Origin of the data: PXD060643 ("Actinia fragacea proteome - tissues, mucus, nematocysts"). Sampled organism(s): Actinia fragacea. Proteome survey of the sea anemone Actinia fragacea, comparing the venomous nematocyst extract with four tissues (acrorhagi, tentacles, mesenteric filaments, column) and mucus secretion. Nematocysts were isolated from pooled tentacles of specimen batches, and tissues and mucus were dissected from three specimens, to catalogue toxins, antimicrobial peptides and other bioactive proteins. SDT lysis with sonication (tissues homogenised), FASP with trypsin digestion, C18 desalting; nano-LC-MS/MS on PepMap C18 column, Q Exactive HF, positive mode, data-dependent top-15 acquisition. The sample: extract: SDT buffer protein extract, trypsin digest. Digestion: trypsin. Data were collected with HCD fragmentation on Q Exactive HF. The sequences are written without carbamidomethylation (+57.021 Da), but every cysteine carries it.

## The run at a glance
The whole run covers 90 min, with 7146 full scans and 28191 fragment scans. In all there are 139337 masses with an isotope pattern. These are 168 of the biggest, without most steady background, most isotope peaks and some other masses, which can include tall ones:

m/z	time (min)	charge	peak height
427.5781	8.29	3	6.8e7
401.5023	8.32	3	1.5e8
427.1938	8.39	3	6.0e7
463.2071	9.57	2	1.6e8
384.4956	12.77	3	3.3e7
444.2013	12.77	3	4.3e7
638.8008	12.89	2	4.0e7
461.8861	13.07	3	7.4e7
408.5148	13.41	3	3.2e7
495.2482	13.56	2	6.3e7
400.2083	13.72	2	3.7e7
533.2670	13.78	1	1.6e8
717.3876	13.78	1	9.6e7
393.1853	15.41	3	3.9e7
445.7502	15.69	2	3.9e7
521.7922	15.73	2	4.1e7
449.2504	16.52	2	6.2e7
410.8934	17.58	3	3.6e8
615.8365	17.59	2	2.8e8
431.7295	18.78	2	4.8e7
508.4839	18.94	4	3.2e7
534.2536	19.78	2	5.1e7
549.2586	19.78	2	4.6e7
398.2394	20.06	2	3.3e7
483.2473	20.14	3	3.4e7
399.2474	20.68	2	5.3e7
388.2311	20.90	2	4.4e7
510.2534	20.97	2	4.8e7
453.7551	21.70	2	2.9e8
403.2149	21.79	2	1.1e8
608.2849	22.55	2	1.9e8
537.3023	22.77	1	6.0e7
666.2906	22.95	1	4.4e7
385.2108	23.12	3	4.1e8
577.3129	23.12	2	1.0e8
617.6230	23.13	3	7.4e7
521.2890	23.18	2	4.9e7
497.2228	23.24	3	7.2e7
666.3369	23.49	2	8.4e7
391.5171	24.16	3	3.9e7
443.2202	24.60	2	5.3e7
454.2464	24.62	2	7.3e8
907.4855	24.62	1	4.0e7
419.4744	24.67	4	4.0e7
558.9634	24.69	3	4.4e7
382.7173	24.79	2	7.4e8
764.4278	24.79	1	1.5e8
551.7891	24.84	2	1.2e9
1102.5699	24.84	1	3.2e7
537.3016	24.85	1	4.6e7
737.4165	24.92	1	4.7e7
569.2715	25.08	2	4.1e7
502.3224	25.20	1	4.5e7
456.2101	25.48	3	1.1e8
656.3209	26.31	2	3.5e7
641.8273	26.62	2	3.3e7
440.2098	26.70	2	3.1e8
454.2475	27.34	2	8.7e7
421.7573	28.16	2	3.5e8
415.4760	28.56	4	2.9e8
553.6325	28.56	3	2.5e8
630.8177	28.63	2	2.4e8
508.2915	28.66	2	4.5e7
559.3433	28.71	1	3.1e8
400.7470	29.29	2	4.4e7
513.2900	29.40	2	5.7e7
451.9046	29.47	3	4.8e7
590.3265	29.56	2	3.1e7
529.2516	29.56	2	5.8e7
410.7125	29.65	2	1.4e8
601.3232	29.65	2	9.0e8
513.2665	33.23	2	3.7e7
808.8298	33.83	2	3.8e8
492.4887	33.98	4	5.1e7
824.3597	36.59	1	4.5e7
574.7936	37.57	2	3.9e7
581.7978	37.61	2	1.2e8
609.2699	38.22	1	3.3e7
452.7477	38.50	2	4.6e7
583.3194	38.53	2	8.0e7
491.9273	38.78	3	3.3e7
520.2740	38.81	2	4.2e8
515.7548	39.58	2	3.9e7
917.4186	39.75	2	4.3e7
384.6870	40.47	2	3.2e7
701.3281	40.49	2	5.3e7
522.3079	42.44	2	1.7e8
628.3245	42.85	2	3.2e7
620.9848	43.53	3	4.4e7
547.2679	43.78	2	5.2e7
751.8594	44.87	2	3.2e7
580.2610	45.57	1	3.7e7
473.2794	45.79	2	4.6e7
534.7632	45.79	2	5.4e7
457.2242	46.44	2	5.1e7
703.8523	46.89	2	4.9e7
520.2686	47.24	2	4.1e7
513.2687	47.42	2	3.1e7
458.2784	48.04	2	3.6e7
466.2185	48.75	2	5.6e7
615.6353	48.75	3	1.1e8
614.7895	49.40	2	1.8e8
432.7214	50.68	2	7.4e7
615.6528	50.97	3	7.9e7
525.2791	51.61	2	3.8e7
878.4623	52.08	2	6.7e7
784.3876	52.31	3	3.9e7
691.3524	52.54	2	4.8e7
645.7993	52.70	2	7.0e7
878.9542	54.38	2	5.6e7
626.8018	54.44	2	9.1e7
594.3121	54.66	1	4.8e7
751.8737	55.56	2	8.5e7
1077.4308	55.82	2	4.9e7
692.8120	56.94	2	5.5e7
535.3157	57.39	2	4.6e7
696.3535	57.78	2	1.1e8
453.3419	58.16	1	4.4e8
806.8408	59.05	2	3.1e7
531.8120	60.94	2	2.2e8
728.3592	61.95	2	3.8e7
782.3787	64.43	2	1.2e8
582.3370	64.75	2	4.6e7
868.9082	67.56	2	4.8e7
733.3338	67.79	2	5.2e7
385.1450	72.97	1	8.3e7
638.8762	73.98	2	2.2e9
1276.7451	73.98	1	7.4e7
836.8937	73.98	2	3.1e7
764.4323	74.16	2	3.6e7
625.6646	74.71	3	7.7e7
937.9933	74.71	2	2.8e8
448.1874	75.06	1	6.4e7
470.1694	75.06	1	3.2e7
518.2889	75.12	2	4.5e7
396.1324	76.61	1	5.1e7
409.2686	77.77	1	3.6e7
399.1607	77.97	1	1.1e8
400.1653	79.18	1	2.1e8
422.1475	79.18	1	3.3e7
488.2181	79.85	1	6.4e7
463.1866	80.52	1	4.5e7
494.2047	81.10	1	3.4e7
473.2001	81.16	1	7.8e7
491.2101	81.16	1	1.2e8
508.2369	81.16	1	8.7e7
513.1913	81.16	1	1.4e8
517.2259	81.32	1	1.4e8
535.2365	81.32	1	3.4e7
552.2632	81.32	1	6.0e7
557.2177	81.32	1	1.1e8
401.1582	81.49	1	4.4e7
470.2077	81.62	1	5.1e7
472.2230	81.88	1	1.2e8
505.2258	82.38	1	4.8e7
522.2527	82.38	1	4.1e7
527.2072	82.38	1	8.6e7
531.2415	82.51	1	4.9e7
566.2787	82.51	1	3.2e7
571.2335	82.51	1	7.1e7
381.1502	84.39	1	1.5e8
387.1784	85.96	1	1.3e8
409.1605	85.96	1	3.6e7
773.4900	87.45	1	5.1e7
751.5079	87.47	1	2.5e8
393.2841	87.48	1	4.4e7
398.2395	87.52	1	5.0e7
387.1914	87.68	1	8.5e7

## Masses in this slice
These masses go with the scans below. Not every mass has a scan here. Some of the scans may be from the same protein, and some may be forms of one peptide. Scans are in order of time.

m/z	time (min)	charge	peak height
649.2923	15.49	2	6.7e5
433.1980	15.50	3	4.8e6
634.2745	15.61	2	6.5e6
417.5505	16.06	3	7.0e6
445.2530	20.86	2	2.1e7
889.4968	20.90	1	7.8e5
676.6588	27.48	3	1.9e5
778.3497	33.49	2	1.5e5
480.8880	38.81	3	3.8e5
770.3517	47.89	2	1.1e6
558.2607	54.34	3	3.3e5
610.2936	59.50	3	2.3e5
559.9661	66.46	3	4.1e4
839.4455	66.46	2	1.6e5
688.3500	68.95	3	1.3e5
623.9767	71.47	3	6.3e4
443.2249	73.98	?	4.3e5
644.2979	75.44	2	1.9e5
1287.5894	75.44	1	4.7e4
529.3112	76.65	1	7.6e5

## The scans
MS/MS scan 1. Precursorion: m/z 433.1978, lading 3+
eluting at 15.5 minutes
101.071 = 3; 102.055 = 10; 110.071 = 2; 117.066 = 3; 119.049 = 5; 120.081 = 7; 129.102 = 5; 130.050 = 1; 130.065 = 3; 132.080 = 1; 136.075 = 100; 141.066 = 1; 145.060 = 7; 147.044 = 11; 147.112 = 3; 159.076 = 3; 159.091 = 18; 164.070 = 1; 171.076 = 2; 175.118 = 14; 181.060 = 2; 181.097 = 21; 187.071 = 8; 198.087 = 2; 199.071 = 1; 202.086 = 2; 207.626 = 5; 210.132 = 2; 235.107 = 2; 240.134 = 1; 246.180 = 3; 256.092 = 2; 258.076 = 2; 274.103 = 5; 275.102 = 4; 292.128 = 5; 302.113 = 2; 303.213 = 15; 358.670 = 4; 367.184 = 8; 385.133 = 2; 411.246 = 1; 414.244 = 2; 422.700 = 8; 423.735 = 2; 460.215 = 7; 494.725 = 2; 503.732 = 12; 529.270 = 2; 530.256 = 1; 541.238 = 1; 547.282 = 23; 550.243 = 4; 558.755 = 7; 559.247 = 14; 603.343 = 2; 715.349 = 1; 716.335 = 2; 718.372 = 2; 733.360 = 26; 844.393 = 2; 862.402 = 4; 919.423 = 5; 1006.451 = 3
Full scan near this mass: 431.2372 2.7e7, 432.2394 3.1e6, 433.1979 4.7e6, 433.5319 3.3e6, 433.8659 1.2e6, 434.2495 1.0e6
Potential peptides:
1) YQSGEWDEKR [high]
Annotation:
- 136.075: Y immonium
- 733.360: y5+
- 547.282: y4+
- 159.091: W immonium
- 303.213: y2+
- 175.118: y1+
- 559.247: y9-NH3++
- 503.732: y8++
- 102.055: E immonium
- 187.071: int(GE)
- 367.184: y5++
- 422.700: y6-H2O++
- 460.215: y7++
- 145.060: int(SG)
- 558.755: y9-H2O++
- 292.128: b2+
- 919.423: y7+
- 274.103: int(SGE)
- 207.626: y3-H2O++
- 862.402: y6+
- 275.102: b2-NH3+
- 358.670: y5-NH3++
- 159.076: int(GE-CO)
- 117.066: int(SG-CO)
- 101.071: Q immonium
- 1006.451: y8+
- 494.725: y8-H2O++
- 529.270: y4-H2O+
- 302.113: int(WD)
- 716.335: y5-NH3+
- 414.244: y3-H2O+
- 256.092: int(SGE-H2O)
- 844.393: y6-H2O+
- 530.256: y4-NH3+
- 715.349: y5-H2O+

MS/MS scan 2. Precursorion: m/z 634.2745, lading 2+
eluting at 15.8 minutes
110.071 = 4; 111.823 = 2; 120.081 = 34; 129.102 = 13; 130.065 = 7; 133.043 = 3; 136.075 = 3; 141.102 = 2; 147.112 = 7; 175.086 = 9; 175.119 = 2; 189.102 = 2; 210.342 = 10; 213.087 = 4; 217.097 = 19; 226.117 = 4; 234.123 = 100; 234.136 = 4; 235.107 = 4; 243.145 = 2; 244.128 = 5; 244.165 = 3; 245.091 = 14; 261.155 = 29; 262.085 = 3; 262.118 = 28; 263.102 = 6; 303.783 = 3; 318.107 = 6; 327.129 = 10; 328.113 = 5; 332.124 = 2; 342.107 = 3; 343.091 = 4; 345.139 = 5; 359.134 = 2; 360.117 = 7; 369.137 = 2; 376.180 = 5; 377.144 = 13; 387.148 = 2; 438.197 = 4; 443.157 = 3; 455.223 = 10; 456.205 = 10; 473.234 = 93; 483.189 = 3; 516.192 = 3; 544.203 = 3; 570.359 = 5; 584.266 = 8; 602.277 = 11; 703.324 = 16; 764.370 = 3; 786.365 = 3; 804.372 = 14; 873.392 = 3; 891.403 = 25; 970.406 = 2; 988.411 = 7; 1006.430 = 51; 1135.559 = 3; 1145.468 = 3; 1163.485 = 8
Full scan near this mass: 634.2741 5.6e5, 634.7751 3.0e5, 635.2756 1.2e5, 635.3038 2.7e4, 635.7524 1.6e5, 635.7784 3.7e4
Potential peptides: unidentified

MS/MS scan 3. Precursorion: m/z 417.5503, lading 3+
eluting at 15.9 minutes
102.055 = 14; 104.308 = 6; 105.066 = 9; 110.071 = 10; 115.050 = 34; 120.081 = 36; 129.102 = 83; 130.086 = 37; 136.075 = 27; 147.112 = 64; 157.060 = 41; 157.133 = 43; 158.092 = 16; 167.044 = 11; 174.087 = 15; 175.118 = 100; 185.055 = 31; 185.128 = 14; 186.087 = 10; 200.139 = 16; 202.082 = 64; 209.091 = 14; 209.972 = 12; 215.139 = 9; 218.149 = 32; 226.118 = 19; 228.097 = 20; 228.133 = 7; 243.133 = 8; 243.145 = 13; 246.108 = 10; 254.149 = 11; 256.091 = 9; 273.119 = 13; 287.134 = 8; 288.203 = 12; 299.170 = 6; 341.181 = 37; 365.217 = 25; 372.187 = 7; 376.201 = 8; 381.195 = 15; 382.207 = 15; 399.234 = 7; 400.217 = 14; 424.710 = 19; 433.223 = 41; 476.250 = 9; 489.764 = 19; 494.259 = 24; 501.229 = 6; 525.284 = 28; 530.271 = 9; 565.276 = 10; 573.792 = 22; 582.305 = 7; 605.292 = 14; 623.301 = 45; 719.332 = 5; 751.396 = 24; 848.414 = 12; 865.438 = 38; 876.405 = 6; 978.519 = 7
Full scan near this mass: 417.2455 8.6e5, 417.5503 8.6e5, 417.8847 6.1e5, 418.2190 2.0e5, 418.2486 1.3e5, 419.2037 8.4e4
Potential peptides: no peptide assigned

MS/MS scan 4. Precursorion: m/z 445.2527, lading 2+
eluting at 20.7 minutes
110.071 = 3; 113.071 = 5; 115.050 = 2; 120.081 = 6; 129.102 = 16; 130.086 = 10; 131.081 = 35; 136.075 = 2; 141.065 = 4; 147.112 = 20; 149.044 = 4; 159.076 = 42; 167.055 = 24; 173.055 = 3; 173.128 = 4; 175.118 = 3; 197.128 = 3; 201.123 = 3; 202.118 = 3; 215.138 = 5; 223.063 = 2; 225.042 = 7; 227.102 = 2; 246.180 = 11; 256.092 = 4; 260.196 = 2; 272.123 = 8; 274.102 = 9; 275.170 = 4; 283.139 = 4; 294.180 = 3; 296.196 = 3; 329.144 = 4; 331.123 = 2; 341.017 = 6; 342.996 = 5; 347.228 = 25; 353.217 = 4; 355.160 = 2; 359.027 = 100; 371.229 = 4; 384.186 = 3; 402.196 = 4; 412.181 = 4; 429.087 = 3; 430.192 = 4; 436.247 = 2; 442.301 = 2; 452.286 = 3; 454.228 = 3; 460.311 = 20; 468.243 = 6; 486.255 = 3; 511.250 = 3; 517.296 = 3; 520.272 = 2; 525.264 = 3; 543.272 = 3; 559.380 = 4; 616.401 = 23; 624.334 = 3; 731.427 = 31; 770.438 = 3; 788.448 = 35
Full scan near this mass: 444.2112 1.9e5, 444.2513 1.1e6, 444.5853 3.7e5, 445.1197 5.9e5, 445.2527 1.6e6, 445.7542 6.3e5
Potential peptides:
1) TGDGVITVK [high]
Annotation:
- 159.076: b2+
- 788.448: y8+
- 131.081: a2+
- 731.427: y7+
- 347.228: y3+
- 616.401: y6+
- 460.311: y4+
- 147.112: y1+
- 129.102: y1-H2O+
- 246.180: y2+
- 130.086: y1-NH3+
- 274.102: b3+
- 272.123: int(DGV)
- 215.138: int(IT)
- 329.144: int(GDGV)
- 371.229: int(GVIT)
- 141.065: b2-H2O+
- 173.128: int(TV-CO)
- 430.192: b5+
- 559.380: y5+
- 402.196: a5+
- 256.092: b3-H2O+
- 412.181: b5-H2O+
- 770.438: y8-H2O+
- 197.128: int(IT-H2O)
- 173.055: int(GD)
- 201.123: int(TV)
- 525.264: b6-H2O+
- 543.272: b6+
- 331.123: b4+
- 436.247: prec-H2O++
- 442.301: y4-H2O+

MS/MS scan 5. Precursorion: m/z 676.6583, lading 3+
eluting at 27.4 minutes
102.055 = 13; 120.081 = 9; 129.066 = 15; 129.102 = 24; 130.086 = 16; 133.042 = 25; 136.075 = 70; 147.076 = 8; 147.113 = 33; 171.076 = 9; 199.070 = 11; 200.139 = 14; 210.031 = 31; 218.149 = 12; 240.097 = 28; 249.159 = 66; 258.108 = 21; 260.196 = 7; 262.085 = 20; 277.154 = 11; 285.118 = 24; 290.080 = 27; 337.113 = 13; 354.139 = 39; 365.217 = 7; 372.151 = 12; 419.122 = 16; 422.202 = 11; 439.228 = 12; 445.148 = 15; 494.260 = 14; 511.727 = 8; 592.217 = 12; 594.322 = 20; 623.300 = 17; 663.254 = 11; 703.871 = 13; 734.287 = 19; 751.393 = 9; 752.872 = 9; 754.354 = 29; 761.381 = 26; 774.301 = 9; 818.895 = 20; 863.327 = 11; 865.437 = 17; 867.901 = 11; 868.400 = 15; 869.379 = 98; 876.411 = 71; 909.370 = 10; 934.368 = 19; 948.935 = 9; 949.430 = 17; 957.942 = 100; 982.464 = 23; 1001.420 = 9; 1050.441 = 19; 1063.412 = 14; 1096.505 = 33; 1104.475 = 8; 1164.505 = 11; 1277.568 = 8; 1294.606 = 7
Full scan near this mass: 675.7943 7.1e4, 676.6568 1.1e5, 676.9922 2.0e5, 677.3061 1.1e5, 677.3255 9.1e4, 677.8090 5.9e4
Potential peptides: no reliable match

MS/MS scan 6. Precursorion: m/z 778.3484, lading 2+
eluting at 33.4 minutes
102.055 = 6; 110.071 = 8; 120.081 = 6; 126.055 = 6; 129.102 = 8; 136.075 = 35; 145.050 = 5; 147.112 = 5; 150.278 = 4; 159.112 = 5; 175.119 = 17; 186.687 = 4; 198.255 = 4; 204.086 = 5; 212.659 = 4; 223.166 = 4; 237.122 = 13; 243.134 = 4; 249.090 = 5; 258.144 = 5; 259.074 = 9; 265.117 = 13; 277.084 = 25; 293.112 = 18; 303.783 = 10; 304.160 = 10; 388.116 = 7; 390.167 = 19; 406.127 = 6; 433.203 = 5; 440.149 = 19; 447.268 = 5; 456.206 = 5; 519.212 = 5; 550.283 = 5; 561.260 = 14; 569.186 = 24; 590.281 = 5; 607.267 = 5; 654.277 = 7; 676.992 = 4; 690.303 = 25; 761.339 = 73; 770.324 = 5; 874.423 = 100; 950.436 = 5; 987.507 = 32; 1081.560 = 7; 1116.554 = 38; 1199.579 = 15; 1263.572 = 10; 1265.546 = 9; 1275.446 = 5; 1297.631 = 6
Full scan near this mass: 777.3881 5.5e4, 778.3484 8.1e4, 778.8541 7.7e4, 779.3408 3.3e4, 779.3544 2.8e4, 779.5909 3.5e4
Potential peptides:
1) YEM(ox)EILAEQEER [high]
Annotation:
- 874.423: y7+
- 761.339: y6+
- 1116.554: y9+
- 136.075: Y immonium
- 987.507: y8+
- 690.303: y5+
- 277.084: int(EM(ox))
- 569.186: b4+
- 440.149: b3+
- 390.167: int(M(ox)EI)
- 293.112: b2+
- 175.119: y1+
- 1199.579: y10-CH4SO+
- 561.260: y4+
- 265.117: a2+
- 304.160: y2+
- 259.074: int(EM(ox)-H2O)
- 388.116: int(EM(ox)E-H2O)
- 102.055: E immonium
- 406.127: int(EM(ox)E)
- 519.212: int(EM(ox)EI)
- 249.090: int(EM(ox)-CO)
- 433.203: y3+
- 243.134: int(EI)

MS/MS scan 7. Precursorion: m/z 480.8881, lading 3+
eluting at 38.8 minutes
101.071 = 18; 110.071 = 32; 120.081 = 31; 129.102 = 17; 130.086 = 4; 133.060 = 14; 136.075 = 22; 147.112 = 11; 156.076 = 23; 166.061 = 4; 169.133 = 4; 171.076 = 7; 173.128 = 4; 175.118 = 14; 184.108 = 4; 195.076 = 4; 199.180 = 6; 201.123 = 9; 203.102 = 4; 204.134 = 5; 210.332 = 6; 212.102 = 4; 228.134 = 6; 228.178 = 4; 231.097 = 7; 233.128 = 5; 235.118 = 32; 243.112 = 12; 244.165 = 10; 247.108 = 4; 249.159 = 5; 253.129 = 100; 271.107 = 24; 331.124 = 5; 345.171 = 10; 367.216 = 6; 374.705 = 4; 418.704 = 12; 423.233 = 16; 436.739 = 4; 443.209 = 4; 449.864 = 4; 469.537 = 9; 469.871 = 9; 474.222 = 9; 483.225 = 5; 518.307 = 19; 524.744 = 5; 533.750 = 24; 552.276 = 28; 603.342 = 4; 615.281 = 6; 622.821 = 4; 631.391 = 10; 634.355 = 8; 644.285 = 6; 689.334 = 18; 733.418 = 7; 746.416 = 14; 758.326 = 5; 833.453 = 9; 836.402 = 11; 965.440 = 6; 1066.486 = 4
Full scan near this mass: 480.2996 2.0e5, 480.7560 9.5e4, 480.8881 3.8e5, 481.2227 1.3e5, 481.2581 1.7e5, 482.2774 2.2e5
Potential peptides:
1) NPYTEFHEFTR [high]
Annotation:
- 110.071: H immonium
- 120.081: F immonium
- 552.276: y4+
- 533.750: y8++
- 136.075: Y immonium
- 689.334: y5+
- 423.233: y3+
- 175.118: y1+
- 418.704: y6++
- 836.402: y6+
- 345.171: y5++
- 474.222: y7-H2O++
- 965.440: y7+
- 615.281: y9++
- 524.744: y8-H2O++
- 483.225: y7++
- 1066.486: y8+
- 195.076: b2-NH3+
- 212.102: b2+
- 184.108: a2+

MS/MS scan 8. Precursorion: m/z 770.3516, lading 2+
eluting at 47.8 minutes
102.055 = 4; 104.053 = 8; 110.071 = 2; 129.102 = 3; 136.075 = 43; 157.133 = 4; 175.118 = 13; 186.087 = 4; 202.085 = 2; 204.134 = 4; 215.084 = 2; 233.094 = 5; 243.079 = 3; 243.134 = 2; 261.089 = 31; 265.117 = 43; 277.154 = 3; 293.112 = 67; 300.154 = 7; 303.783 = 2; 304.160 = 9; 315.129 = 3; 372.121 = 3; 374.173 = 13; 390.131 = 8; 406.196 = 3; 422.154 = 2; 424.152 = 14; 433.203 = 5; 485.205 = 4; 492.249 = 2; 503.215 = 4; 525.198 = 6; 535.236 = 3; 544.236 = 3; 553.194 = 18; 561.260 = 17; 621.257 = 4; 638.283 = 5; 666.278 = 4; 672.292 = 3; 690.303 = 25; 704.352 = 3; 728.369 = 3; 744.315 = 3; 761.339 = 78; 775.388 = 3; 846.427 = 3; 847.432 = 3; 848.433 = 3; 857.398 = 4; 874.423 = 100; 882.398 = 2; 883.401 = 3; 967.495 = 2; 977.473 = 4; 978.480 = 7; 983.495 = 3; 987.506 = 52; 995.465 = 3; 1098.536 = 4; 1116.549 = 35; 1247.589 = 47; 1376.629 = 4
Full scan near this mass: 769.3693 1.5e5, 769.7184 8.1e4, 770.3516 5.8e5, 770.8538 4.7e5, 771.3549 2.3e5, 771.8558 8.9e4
Relative to scan 6, this peptide measures about 15.99 Da lighter. Shared peaks include that scan's y2+, y3+, y4+, y5+, y6+, y7+, y8+ and y9+. Shifted by that mass: scan 6's b3+ to 424.152, b4+ to 553.194.
Potential peptides:
1) YEMEILAEQEER [high]
Annotation:
- 874.423: y7+
- 761.339: y6+
- 293.112: b2+
- 987.506: y8+
- 1247.589: y10+
- 265.117: a2+
- 136.075: Y immonium
- 1116.549: y9+
- 261.089: int(EM)
- 690.303: y5+
- 553.194: b4+
- 561.260: y4+
- 424.152: b3+
- 374.173: int(MEI)
- 175.118: y1+
- 304.160: y2+
- 104.053: M immonium
- 390.131: int(EME)
- 525.198: a4+
- 433.203: y3+
- 233.094: int(EM-CO)
- 638.283: a5+
- 1376.629: y11+
- 857.398: y7-NH3+
- 102.055: E immonium
- 666.278: b5+
- 503.215: int(EMEI)
- 1098.536: y9-H2O+
- 672.292: y5-H2O+
- 243.079: int(EM-H2O)
- 544.236: y4-NH3+
- 372.121: int(EME-H2O)
- 744.315: y6-NH3+
- 243.134: int(EI)
Likely also present: ALDM(ox)IMAASGEQVGK (2+), giving y2+ 204.134, b3+ 300.154, y7+ 704.352, y8+ 775.388, y9+ 846.427, y10+ 977.473

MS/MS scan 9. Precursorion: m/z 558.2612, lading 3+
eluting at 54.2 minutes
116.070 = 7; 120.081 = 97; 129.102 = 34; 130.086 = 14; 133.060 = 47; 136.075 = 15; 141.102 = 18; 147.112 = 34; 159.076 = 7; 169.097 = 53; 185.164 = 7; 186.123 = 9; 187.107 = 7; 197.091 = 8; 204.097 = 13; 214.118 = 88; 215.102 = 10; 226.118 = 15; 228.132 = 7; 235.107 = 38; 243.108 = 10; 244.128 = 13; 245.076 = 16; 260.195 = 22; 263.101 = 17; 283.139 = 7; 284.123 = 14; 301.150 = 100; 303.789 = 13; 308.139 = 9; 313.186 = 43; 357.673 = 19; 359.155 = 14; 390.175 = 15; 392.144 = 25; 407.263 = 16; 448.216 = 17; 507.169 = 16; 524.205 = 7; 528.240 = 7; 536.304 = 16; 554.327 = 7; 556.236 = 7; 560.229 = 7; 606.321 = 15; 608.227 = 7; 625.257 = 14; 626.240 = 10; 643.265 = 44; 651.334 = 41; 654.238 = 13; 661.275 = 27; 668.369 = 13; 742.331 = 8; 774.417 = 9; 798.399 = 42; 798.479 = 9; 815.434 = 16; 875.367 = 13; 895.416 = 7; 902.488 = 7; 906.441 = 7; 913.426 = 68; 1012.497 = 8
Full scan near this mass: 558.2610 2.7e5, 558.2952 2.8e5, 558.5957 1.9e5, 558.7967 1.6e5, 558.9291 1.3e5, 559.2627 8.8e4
Potential peptides:
1) DKDGSGTVDFDEFIK [high]
Annotation:
- 301.150: int(KDG)
- 120.081: F immonium
- 913.426: y7+
- 643.265: b7-H2O+
- 798.399: y6+
- 651.334: y5+
- 235.107: int(DF-CO)
- 129.102: y1-H2O+
- 147.112: y1+
- 661.275: b7+
- 392.144: int(FDE)
- 260.195: y2+
- 263.101: int(DF)
- 448.216: y7-H2O++
- 507.169: int(DFDE)
- 407.263: y3+
- 245.076: int(DE)
- 536.304: y4+
- 226.118: b2-H2O+
- 130.086: y1-NH3+
- 359.155: b3+
- 244.128: b2+
- 875.367: b9+
- 215.102: int(VD)
- 742.331: b8-H2O+
- 1012.497: y8+
- 187.107: int(VD-CO)
- 895.416: y7-H2O+
- 560.229: b6+
- 159.076: int(GT)

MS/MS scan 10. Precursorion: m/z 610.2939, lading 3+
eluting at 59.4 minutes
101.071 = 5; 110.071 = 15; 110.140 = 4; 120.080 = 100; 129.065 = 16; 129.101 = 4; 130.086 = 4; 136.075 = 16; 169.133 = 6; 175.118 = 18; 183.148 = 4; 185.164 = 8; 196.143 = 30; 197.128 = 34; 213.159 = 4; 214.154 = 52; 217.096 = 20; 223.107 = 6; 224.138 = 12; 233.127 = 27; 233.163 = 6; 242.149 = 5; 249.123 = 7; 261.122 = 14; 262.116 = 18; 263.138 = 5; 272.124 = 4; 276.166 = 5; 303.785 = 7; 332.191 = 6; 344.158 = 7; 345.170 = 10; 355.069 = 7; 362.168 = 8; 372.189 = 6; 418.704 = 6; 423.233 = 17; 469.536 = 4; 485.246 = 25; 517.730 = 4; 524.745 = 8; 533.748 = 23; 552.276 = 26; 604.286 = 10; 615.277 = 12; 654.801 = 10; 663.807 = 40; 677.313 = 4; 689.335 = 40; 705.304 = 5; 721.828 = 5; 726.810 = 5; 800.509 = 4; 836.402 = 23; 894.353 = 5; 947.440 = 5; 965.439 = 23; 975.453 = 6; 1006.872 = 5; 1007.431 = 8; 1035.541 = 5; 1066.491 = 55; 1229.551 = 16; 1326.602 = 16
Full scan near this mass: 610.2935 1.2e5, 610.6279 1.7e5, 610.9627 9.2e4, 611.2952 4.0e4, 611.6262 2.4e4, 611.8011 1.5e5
Compared with scan 7, this peptide measures about 388.22 Da heavier. The peaks in common include scan 7's y5+, y5++, y6+, y6++, y7+, y8+, y8++ and y9++.
Potential peptides:
1) QIFNPYTEFHEFTR [high]
Annotation:
- 120.080: F immonium
- 1066.491: y8+
- 214.154: a2+
- 663.807: y10++
- 689.335: y5+
- 233.127: int(PY-CO)
- 552.276: y4+
- 485.246: b4-H2O+
- 965.439: y7+
- 836.402: y6+
- 533.748: y8++
- 175.118: y1+
- 262.116: int(FN)
- 423.233: y3+
- 136.075: Y immonium
- 1229.551: y9+
- 1326.602: y10+
- 110.071: H immonium
- 261.122: int(PY)
- 615.277: y9++
- 224.138: b2-H2O+
- 654.801: y10-H2O++
- 345.170: y5++
- 604.286: prec-H2O+++
- 362.168: int(PYT)
- 524.745: y8-H2O++
- 344.158: int(PYT-H2O)
- 249.123: int(FT)
- 372.189: b3-NH3+
- 975.453: b8-H2O+
- 418.704: y6++
- 101.071: a1+
- 242.149: b2+
- 947.440: y7-H2O+
- 276.166: y2+

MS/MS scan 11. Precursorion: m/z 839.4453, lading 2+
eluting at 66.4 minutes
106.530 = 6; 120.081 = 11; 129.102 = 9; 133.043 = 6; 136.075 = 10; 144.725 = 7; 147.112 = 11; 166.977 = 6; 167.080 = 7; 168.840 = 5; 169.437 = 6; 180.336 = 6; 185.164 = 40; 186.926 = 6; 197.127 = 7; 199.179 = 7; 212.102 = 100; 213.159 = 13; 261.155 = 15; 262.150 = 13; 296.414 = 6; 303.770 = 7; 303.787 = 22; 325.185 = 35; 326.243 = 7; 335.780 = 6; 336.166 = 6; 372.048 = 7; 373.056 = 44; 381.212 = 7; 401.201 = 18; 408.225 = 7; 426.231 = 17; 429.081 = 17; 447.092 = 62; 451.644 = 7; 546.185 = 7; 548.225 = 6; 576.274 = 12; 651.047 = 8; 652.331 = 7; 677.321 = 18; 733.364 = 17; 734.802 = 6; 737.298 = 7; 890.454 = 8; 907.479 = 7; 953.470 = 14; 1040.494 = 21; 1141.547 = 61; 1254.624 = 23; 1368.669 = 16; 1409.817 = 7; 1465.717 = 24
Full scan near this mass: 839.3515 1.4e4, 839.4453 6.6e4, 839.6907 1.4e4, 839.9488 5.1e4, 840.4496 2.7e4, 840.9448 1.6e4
Potential peptides:
1) VIPNITSIYTWENK [high]
Annotation:
- 1141.547: y9+
- 185.164: a2+
- 325.185: int(IPN)
- 1465.717: y12+
- 1254.624: y10+
- 1040.494: y8+
- 677.321: y5+
- 426.231: int(PNIT)
- 733.364: y12++
- 1368.669: y11+
- 261.155: y2+
- 953.470: y7+
- 213.159: b2+
- 576.274: y4+
- 147.112: y1+
- 136.075: Y immonium
- 129.102: y1-H2O+

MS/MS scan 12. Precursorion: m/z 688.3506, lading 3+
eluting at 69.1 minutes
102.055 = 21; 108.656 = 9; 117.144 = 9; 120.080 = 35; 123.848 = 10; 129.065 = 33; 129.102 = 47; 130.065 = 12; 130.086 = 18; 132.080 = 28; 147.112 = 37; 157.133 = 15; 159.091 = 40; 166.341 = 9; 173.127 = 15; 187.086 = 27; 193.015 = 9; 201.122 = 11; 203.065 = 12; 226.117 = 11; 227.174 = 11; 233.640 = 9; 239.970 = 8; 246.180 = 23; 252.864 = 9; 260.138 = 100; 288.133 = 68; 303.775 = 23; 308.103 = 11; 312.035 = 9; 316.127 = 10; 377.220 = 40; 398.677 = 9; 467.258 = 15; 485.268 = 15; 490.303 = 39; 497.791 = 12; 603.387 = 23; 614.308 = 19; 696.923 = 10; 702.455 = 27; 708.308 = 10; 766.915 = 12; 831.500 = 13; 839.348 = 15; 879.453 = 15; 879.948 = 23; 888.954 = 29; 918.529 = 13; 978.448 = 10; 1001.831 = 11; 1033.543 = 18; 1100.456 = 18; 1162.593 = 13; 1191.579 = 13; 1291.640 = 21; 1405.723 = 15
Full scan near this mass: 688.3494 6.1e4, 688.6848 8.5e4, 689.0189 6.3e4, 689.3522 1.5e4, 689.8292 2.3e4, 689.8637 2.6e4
Potential peptides:
1) TWENKLEEDSEVLLMVK [high]
Annotation:
- 260.138: a2+
- 288.133: b2+
- 129.102: y1-H2O+
- 159.091: W immonium
- 377.220: y3+
- 490.303: y4+
- 147.112: y1+
- 702.455: y6+
- 246.180: y2+
- 603.387: y5+
- 879.948: y15-NH3++
- 102.055: E immonium
- 1291.640: y11+
- 130.086: y1-NH3+
- 879.453: y15-H2O++
- 485.268: int(ENKL)
- 1162.593: y10+
- 831.500: y7+
- 918.529: y8+
- 203.065: int(DS)
- 766.915: y13++
- 227.174: int(LL)
- 316.127: int(WE)

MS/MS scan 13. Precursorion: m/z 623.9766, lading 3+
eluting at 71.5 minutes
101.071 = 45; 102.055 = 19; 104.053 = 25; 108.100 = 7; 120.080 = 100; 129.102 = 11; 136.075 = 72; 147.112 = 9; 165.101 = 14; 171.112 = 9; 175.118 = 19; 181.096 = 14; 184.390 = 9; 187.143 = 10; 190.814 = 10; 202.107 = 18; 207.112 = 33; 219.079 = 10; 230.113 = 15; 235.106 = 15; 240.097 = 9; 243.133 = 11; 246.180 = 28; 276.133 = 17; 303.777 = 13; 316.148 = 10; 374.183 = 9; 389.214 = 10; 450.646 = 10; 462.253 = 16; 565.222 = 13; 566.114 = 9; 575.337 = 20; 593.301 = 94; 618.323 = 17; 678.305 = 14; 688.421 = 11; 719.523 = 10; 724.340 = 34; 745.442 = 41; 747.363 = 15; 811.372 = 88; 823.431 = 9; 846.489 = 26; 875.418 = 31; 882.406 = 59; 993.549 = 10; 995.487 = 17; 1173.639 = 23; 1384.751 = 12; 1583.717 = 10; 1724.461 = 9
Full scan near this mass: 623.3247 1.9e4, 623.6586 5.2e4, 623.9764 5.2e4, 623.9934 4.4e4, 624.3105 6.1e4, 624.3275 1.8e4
Potential peptides:
1) FQTQLEQLASMGFVDR [high]
Annotation:
- 120.080: F immonium
- 593.301: y5+
- 811.372: y7+
- 882.406: y8+
- 101.071: Q immonium
- 724.340: y6+
- 875.418: b7+
- 104.053: M immonium
- 175.118: y1+
- 102.055: E immonium
- 995.487: y9+
- 276.133: b2+
- 618.323: b5+
- 230.113: int(QT)
- 747.363: b6+
- 243.133: int(LE)
- 389.214: y3+
- 219.079: int(SM)

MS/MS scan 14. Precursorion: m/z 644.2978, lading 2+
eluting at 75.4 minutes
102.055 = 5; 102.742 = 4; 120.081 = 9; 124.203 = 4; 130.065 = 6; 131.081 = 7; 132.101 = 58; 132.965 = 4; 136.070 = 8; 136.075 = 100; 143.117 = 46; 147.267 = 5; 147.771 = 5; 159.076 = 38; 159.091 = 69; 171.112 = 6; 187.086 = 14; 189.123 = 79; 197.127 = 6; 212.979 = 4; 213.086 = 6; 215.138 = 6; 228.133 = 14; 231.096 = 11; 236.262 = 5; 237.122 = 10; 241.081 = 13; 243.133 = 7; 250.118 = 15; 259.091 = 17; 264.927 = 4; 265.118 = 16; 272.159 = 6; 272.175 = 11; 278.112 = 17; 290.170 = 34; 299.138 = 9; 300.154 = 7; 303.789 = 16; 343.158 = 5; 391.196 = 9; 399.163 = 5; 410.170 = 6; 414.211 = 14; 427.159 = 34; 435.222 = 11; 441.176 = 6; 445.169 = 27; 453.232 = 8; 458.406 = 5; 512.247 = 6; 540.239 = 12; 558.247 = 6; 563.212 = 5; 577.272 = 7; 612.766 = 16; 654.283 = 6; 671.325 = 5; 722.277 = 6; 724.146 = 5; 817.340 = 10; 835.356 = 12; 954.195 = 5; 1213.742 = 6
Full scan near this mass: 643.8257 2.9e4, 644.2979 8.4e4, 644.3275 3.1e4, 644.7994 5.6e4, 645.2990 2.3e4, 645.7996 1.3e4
Potential peptides:
1) EEWLNYYTGL [high]
Annotation:
- 136.075: Y immonium
- 189.123: y2+
- 159.091: W immonium
- 132.101: y1+
- 159.076: int(TG)
- 290.170: y3+
- 427.159: b3-H2O+
- 445.169: b3+
- 259.091: b2+
- 278.112: int(NY)
- 265.118: int(YT)
- 250.118: int(NY-CO)
- 228.133: int(LN)
- 414.211: int(WLN)
- 241.081: b2-H2O+
- 540.239: b4-H2O+
- 835.356: b6+
- 435.222: y4-H2O+
- 231.096: a2+
- 237.122: int(YT-CO)
- 817.340: b6-H2O+
- 391.196: int(LNY)
- 453.232: y4+
- 131.081: int(TG-CO)
- 577.272: int(WLNY)
- 558.247: b4+
- 654.283: b5-H2O+
- 441.176: int(NYY)
- 171.112: y2-H2O+
- 272.159: y3-H2O+
- 102.055: a1+

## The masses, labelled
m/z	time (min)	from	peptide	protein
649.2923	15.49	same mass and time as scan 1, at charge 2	YQSGEWDEKR	Calcyphosin-like protein (A0A6P8ICR7)
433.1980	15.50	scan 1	YQSGEWDEKR	Calcyphosin-like protein (A0A6P8ICR7)
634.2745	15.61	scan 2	unknown	-
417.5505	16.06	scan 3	unknown	-
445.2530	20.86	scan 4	TGDGVITVK	Calcyphosin-like protein (A0A6P8ICR7)
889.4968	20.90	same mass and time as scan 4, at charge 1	TGDGVITVK	Calcyphosin-like protein (A0A6P8ICR7)
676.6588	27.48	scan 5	unknown	-
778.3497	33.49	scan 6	YEM(ox)EILAEQEER	EF-hand domain-containing protein D2-like (A0A6P8HVH6)
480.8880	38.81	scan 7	NPYTEFHEFTR	EF-hand domain-containing protein D2-like (A0A6P8HVH6)
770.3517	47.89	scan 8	YEMEILAEQEER	EF-hand domain-containing protein D2-like (A0A6P8HVH6)
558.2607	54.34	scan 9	DKDGSGTVDFDEFIK	Calcyphosin-like protein (A0A6P8ICR7)
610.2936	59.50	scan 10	QIFNPYTEFHEFTR	EF-hand domain-containing protein D2-like (A0A6P8HVH6)
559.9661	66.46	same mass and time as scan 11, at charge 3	VIPNITSIYTWENK	Protein CutA homolog (A0A6P8I2X6)
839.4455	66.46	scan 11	VIPNITSIYTWENK	Protein CutA homolog (A0A6P8I2X6)
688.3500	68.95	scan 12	TWENKLEEDSEVLLMVK	Protein CutA homolog (A0A6P8I2X6)
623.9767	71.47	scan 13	FQTQLEQLASMGFVDR	Ubiquilin (A0A6P8IDY6)
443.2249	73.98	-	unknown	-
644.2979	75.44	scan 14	EEWLNYYTGL	Calcyphosin-like protein (A0A6P8ICR7)
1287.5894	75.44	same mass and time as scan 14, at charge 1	EEWLNYYTGL	Calcyphosin-like protein (A0A6P8ICR7)
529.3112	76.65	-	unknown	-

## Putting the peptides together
- Scans 1, 4, 9 and 14: 4 peptides of Calcyphosin-like protein (LOC116299150, A0A6P8ICR7, Actinia tenebrosa). These scans cover residues 86-100, 124-132, 146-155 and 177-186 of its 206 residues.
- Scans 6, 7, 8 and 10: 3 peptides of EF-hand domain-containing protein D2-like (LOC116296524, A0A6P8HVH6, Actinia tenebrosa). These scans cover residues 30-43 and 159-170 of its 195 residues.
- Scans 11 and 12: 2 peptides of Protein CutA homolog (LOC116297729, A0A6P8I2X6, Actinia tenebrosa). These scans cover residues 64-89 of its 139 residues.